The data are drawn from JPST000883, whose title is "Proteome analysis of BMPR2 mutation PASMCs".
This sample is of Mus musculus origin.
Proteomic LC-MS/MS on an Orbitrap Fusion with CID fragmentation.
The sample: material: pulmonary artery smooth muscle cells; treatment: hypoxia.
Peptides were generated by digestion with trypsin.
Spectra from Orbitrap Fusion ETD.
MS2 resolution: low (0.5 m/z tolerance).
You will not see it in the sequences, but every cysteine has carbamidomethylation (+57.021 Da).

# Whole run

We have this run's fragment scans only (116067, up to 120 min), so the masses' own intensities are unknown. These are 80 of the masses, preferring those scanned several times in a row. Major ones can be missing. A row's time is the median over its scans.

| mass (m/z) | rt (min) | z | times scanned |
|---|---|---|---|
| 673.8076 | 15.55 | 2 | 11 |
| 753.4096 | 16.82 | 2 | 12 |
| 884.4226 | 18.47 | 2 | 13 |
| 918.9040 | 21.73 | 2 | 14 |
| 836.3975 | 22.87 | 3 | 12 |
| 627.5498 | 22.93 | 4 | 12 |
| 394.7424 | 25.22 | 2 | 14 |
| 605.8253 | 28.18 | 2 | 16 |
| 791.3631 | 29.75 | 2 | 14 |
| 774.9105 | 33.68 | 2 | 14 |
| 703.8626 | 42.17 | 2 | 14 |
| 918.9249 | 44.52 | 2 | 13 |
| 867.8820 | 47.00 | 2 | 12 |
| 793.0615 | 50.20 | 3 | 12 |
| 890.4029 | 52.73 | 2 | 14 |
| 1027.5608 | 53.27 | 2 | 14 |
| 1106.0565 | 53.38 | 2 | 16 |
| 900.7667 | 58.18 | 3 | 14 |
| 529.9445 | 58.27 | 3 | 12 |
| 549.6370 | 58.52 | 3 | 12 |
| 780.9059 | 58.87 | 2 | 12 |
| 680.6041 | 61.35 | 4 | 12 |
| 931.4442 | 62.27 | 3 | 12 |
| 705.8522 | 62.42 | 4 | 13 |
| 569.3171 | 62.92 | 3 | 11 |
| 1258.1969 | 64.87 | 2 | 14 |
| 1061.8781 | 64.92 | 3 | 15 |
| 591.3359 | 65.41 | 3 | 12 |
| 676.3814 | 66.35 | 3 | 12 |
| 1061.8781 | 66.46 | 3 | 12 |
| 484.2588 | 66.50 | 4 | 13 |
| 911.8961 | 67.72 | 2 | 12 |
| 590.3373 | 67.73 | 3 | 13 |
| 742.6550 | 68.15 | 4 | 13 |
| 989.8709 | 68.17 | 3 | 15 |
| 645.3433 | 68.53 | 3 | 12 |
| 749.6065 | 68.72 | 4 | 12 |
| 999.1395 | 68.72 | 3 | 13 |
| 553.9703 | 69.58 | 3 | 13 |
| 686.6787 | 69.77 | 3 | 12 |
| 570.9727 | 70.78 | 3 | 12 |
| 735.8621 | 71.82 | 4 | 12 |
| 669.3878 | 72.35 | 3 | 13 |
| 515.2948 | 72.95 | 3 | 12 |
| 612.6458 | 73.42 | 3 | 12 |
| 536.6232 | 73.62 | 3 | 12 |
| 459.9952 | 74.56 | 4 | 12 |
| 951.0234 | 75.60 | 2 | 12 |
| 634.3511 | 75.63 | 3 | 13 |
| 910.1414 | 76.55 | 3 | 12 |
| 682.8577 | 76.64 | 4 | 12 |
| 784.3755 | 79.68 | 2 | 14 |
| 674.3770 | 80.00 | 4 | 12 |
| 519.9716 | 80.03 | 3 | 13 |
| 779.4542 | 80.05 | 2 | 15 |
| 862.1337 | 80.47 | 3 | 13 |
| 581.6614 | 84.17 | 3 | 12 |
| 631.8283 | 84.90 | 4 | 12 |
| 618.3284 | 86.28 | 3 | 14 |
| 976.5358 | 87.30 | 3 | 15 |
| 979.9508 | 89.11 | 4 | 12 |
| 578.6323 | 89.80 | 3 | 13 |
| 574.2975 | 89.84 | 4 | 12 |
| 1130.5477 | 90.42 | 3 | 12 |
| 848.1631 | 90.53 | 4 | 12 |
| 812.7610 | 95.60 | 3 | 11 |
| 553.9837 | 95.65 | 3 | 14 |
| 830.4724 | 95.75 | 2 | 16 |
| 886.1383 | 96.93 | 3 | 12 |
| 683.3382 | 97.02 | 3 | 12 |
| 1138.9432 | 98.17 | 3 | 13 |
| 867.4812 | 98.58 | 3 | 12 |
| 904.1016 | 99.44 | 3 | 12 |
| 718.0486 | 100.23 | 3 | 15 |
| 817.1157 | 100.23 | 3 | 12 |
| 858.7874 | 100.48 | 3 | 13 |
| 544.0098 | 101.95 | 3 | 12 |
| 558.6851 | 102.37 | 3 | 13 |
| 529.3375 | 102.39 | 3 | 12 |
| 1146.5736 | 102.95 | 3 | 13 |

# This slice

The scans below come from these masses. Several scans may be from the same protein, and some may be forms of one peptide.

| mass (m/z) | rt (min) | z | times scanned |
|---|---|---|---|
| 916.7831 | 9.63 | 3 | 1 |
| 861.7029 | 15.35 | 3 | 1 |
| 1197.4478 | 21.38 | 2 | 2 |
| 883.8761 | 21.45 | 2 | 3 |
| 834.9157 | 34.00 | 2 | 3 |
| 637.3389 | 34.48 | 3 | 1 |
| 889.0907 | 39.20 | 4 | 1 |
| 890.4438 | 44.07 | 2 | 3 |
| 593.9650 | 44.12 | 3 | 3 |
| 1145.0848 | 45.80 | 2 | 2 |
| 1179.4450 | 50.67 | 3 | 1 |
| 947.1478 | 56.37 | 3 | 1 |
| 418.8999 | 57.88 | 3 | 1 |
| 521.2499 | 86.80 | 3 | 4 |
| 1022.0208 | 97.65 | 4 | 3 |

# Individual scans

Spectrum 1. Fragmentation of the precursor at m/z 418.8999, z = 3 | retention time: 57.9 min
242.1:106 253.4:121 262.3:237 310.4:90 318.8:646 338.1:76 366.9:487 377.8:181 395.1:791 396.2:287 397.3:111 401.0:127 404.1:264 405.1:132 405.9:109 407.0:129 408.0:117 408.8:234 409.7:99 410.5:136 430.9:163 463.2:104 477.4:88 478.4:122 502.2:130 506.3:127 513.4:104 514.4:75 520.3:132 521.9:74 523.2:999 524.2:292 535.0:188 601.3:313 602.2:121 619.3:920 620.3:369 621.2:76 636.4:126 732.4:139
Assigned peaks: 338.1 y2 +YR | 395.1 y3 +G | 523.2 y4 +Q | 262.3 y4++ | 636.4 y5 +I | 318.8 y5++ | 478.4 y8++ +YGV | 535.0 y9++ +I | 463.2 b4 | 520.3 b5 +G | 619.3 b6 +V | 732.4 b7 +I | 366.9 b7++ | 430.9 b8++ +Q | 502.2 b5-H2O | 601.3 b6-H2O | 396.2 y3 iso1 | 524.2 y4 iso1 | 602.2 b6-H2O iso1 | 620.3 b6 iso1
Assignment: VSIYGVIQGYR - 0.99

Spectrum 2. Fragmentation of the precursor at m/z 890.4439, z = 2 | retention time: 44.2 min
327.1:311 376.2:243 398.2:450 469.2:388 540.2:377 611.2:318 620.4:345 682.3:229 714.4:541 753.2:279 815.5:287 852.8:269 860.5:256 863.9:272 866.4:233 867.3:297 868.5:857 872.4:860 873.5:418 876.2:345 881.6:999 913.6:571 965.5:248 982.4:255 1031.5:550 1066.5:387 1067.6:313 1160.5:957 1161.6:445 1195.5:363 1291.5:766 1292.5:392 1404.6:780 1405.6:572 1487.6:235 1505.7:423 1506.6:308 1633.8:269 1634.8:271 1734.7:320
Assigned peaks: 376.2 y3 +TQK | 620.4 y5 +ML | 965.5 y8 +SEE | 1066.5 y9 +T | 1195.5 y10 +E | 714.4 b6 | 815.5 b7 +T | 1031.5 b9 +SE | 1160.5 b10 +E | 1291.5 b11 +M | 1404.6 b12 +L | 1505.7 b13 +T | 753.2 b13++ | 1633.8 b14 +Q | 860.5 y7-H2O | 1487.6 b13-H2O | 881.6 precursor-H2O++ | 1067.6 y9 iso1 | 1161.6 b10 iso1 | 1292.5 b11 iso1 | 1405.6 b12 iso1 | 1506.6 b13 iso1 | 1634.8 b14 iso1
Assignment: SIRDIETSEEMLTQK - 0.99

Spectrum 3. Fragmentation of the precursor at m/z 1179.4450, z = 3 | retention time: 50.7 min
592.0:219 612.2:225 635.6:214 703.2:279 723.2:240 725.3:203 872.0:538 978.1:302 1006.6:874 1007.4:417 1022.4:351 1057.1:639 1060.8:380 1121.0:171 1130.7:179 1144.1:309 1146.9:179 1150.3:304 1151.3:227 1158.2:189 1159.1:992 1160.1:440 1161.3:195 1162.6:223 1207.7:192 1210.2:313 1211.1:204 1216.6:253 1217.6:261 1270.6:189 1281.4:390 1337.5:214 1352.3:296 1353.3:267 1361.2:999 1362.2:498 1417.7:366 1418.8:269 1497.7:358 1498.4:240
Assigned peaks: 723.2 y6 | 1022.4 y9 +PSD | 592.0 y10++ +C | 635.6 y11++ +S | 872.0 y15++ | 1006.6 y18++ +GPD | 1057.1 y19++ +T | 1130.7 y20++ +F | 1159.1 y21++ +G | 1216.6 y22++ +D | 1281.4 y23++ +E | 1361.2 y24++ +C | 1417.7 y25++ +I | 1497.7 y26++ +C | 703.2 b6 | 978.1 y17++ or b17++
Assignment: CVDGQ(-nh3)CICEDGFTGPDCAELSCPSDCHGHGR - 0.70

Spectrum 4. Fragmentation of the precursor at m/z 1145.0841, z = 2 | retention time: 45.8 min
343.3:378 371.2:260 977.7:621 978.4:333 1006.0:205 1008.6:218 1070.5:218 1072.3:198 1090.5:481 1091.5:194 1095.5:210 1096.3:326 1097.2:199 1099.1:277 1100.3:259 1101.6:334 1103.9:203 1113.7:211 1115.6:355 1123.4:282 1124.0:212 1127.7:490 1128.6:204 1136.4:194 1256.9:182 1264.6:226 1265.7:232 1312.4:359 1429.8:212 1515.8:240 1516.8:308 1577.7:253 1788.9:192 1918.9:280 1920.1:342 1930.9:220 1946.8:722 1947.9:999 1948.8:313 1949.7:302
Assigned peaks: 1090.5 y10 | 1515.8 y14 | 1918.9 y18 | 371.2 b3 +RVD | 1070.5 b10 | 1946.8 b18 | 1008.6 y19-H2O++ | 1429.8 b13-H2O | 343.3 y3 or a3 | 1136.4 precursor-H2O++ | 1091.5 y10 iso1 | 1947.9 b18 iso1
Assignment: RVDMASNPAKETFITGLDAPR - 0.90

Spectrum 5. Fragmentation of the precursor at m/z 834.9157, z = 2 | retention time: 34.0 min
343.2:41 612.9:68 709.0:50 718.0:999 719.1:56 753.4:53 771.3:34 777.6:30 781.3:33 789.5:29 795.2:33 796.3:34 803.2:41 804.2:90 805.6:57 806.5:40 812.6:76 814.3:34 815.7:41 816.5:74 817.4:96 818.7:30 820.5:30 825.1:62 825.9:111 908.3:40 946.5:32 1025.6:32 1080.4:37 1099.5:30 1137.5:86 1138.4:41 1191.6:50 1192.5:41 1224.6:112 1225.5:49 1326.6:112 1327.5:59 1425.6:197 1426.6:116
Assigned peaks: 343.2 y3 +VPK | 771.3 y7 | 1137.5 y11 | 1224.6 y12 +S | 612.9 y12++ | 718.0 y14++ +PI | 1326.6 b13 | 1425.6 b14 +V | 825.9 precursor-H2O++ | 1138.4 y11 iso1 | 1225.5 y12 iso1 | 1327.5 b13 iso1 | 1426.6 b14 iso1
Assignment: YAPISGGDHAEIDVPK - 0.99

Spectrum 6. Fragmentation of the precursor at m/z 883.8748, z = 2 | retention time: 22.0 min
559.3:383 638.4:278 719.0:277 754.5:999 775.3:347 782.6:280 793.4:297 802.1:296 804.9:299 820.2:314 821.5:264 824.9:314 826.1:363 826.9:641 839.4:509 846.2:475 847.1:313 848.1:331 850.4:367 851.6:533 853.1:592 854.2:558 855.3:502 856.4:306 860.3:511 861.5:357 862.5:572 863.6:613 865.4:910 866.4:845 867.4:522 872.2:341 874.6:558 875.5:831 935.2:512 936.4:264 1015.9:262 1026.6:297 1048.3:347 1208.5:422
Assigned peaks: 638.4 y6 | 775.3 y7 +H | 935.2 y8 +C | 1048.3 y9 +I | 1208.5 y10 +C | 754.5 y13++ +NGQ | 559.3 b5 | 719.0 b6 +C | 782.6 b13++ | 874.6 precursor-H2O++ | 936.4 y8 iso1
Assignment: CVNGQCICHEGFTGK - 0.99

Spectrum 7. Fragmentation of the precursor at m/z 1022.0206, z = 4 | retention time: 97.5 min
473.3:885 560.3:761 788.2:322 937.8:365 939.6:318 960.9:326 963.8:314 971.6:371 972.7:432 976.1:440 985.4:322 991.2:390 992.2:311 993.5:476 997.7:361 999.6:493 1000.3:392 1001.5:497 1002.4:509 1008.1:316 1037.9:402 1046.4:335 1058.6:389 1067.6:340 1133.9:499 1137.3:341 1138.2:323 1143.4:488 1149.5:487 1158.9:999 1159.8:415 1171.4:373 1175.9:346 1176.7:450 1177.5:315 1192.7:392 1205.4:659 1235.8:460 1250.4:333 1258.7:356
Assigned peaks: 473.3 y4 | 560.3 y5 +S | 1192.7 y10 | 1171.4 y21++ | 971.6 b9 | 1058.6 b10 +S
Assignment: ISLISSKLESTENTLQEATSSISLMTQFEQEVSGLQR - 0.90

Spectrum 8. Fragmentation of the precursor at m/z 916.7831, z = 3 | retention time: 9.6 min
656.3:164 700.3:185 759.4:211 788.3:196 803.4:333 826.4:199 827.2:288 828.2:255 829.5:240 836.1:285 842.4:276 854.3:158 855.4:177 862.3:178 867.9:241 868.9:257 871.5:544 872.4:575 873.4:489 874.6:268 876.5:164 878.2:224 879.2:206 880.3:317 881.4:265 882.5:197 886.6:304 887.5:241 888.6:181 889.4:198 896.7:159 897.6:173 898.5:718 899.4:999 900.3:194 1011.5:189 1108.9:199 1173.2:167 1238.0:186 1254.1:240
Assigned peaks: 759.4 y6 | 1011.5 y8 +HD | 700.3 b6 | 868.9 b15++ | 1108.9 b19++ | 803.4 b14-H2O++
Assignment: LKNQSESHKQAEENLHDQVQEQK picked at isotope +1 - 0.40; LKN(deam)QSESHKQAEENLHDQVQEQK - 0.05; LKNQSESHKQAEEN(deam)LHDQVQEQK - 0.05

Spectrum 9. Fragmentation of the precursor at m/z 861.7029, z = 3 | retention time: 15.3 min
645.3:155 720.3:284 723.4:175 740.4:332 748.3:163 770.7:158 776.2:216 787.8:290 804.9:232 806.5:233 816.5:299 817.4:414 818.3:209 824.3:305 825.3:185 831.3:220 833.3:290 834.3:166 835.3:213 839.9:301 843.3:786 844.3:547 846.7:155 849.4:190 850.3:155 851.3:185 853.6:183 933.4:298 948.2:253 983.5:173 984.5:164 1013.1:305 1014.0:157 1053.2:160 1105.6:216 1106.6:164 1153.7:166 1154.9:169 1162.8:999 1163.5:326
Assigned peaks: 720.3 y5 | 835.3 y6 +D | 933.4 y15++ | 1013.1 y16++ +C | 1105.6 y18++ +GQ | 1162.8 y19++ +N
Assignment: CVNGQCICHEGFTGKDCKEQR - 0.90

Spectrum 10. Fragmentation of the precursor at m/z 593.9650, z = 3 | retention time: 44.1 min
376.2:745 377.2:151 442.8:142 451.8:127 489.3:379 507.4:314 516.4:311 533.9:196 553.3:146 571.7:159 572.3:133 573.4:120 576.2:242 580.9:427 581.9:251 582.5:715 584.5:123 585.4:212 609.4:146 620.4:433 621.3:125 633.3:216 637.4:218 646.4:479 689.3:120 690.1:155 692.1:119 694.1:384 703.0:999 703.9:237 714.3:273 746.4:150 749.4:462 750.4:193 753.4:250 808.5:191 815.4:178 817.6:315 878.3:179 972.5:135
The same neutral mass as scan 2, at another charge and at about the same time. The peaks in common include scan 2's b6, b7, b13++, y3 and y5.
Assigned peaks: 376.2 y3 +TQK | 489.3 y4 +L | 620.4 y5 +M | 749.4 y6 +E | 878.3 y7 +E | 533.9 y9++ +TS | 585.4 b5 | 714.3 b6 +E | 815.4 b7 +T | 451.8 b8++ +S | 516.4 b9++ +E | 580.9 b10++ +E | 646.4 b11++ +M | 703.0 b12++ +L | 753.4 b13++ +T | 817.6 b14++ +Q | 442.8 b8-H2O++ | 507.4 b9-H2O++ | 637.4 b11-H2O++ | 808.5 b14-H2O++ | 377.2 y3 iso1 | 621.3 y5 iso1 | 750.4 y6 iso1
Assignment: SIRDIETSEEMLTQK - 0.99

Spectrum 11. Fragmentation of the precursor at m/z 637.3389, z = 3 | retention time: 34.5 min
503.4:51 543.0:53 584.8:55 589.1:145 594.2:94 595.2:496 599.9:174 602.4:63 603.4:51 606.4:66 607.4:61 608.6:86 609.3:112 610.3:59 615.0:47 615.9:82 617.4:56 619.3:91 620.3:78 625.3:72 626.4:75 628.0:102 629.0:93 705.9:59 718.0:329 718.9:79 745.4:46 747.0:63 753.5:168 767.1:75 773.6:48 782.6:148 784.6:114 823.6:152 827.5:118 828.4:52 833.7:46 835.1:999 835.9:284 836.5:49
Assigned peaks: 718.0 y14++ | 753.5 y15++ +A | 835.1 y16++ +Y | 599.9 y17+++ +K | 773.6 b7 | 784.6 b15++
Assignment: IKYAPISGGDHAEIDVPK - 0.90

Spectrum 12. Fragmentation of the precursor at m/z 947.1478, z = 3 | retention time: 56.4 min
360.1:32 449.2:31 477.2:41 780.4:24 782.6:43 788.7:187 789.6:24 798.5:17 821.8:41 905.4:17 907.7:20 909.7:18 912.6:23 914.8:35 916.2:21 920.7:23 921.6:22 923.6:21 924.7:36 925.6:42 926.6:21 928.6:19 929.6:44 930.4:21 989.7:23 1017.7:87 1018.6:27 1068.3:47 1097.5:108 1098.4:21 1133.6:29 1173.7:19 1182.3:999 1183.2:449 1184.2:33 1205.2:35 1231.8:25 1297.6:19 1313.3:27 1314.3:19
Assigned peaks: 1017.7 y20++ | 1068.3 y21++ +T | 1133.6 y22++ +M | 1182.3 y23++ +P | 788.7 y23+++ | 1231.8 y24++ +V | 1313.3 y25++ +Y | 477.2 b4 | 360.1 b3-H2O
Assignment: ITYVPMTGGAPSMVTVDGTDTETRLVK - 0.90

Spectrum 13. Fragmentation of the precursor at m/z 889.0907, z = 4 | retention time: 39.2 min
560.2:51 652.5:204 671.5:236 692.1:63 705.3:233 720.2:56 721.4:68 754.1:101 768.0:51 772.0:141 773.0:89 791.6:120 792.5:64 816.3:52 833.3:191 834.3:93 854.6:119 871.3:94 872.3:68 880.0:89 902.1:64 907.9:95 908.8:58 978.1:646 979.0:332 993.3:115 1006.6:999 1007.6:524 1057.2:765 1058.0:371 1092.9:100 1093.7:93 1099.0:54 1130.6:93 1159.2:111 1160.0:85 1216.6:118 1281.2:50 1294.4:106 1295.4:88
Assigned peaks: 978.1 y17++ | 652.5 y17+++ | 1006.6 y18++ +G | 671.5 y18+++ | 1057.2 y19++ +T | 1130.6 y20++ +F | 754.1 y20+++ | 1159.2 y21++ +G | 1216.6 y22++ +D | 1281.2 y23++ +E | 854.6 y23+++ | 907.9 y24+++ +C | 1099.0 y29+++ | 560.2 b5 | 720.2 b6 +C | 833.3 b7 +I | 993.3 b8 +C | 1294.4 b11 +EDG | 721.4 b12++ +F | 772.0 b13++ +T | 816.3 b7-NH3 | 705.3 y6-H2O or y19+++ | 834.3 b7 iso1 | 1295.4 b11 iso1
Assignment: CVDGQCICEDGFTGPDCAELSCPSDCHGHGR - 0.90

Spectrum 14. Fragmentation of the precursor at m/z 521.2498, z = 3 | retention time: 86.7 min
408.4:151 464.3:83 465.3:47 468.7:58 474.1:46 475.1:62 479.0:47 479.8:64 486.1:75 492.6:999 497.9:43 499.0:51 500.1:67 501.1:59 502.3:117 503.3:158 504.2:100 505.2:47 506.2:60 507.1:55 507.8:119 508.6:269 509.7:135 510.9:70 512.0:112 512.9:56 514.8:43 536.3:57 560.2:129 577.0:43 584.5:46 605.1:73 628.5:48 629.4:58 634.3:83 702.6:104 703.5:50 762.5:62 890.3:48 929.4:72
Assigned peaks: 702.6 y6 | 464.3 b3 +FRC | 492.6 y10-H2O++ or y10-NH3++ | 703.5 y6 iso1
Assignment: FRCPAGGNPTPTMR - 0.85; RPSESDKEEELDK - 0.05

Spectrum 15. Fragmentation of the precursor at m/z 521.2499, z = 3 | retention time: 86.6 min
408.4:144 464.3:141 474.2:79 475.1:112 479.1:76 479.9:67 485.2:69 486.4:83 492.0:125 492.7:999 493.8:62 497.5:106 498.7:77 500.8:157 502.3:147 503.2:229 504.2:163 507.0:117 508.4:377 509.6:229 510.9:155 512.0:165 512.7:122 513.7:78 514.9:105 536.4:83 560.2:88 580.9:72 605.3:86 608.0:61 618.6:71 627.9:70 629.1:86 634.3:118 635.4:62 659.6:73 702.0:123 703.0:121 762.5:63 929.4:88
Assigned peaks: 605.3 y5 | 464.3 b3 +FRC | 479.1 b9++ | 629.1 b12++ +TPT | 492.7 y10-NH3++ or y10-H2O++
Assignment: FRCPAGGNPTPTMR - 0.85

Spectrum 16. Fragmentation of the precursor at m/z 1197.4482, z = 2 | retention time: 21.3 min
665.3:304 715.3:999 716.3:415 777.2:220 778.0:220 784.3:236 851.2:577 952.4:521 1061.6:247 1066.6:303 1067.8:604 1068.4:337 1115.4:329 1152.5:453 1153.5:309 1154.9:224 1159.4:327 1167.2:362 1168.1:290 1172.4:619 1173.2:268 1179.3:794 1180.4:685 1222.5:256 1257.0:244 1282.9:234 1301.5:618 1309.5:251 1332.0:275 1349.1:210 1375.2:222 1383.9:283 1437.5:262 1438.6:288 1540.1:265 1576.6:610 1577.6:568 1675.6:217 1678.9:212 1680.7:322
Assigned peaks: 665.3 y5 | 851.2 y7 +GE | 952.4 y8 +T | 1115.4 y9 +Y | 1172.4 y10 +G | 1301.5 y11 +E | 1576.6 y13 +CD | 1675.6 y14 +V | 1067.8 y18++ | 1222.5 b10 | 777.2 y6-NH3 | 1173.2 y10 iso1 | 1577.6 y13 iso1
Assignment: CVNGQCVCDEGYTGEDCSQR - 0.90

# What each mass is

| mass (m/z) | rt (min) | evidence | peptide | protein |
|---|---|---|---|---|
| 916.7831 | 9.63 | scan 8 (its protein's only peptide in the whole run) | LKNQSESHKQAEENLHDQVQEQK picked at isotope +1 (only a guess) | Eea1, if the peptide is right (rests on one peptide) |
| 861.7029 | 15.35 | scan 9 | CVNGQCICHEGFTGKDCKEQR | Tnc |
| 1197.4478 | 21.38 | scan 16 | CVNGQCVCDEGYTGEDCSQR | Tnc |
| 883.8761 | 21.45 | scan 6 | CVNGQCICHEGFTGK | Tnc |
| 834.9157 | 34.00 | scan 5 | YAPISGGDHAEIDVPK | Tnc |
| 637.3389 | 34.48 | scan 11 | IKYAPISGGDHAEIDVPK | Tnc |
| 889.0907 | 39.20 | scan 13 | CVDGQCICEDGFTGPDCAELSCPSDCHGHGR | Tnc |
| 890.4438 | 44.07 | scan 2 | SIRDIETSEEMLTQK | Ikbip |
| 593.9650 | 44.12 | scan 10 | SIRDIETSEEMLTQK | Ikbip |
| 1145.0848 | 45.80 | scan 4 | RVDMASNPAKETFITGLDAPR | Tnc |
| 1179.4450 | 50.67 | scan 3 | CVDGQ(-nh3)CICEDGFTGPDCAELSCPSDCHGHGR (uncertain) | Tnc, if the peptide is right |
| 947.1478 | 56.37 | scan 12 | ITYVPMTGGAPSMVTVDGTDTETRLVK | Tnc |
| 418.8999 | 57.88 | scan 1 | VSIYGVIQGYR | Tnc |
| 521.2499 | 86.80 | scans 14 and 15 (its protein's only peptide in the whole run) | FRCPAGGNPTPTMR | Fgfr2 (rests on one peptide) |
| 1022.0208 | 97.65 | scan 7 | ISLISSKLESTENTLQEATSSISLMTQFEQEVSGLQR | Ikbip |

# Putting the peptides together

- Scans 1, 4, 5, 6, 9, 11, 12, 13 and 16: 9 peptides of Tenascin (Tnc, Q80YX1). These scans cover residues 418-437, 511-562, 877-897, 925-942, 1324-1334 and 1651-1677 of its 2110 residues. Scan 3 may belong here too.
- Scans 2, 7 and 10: 2 peptides of Inhibitor of nuclear factor kappa-B kinase-interacting protein (Ikbip, Q9DBZ1). These scans cover residues 90-141 of its 373 residues.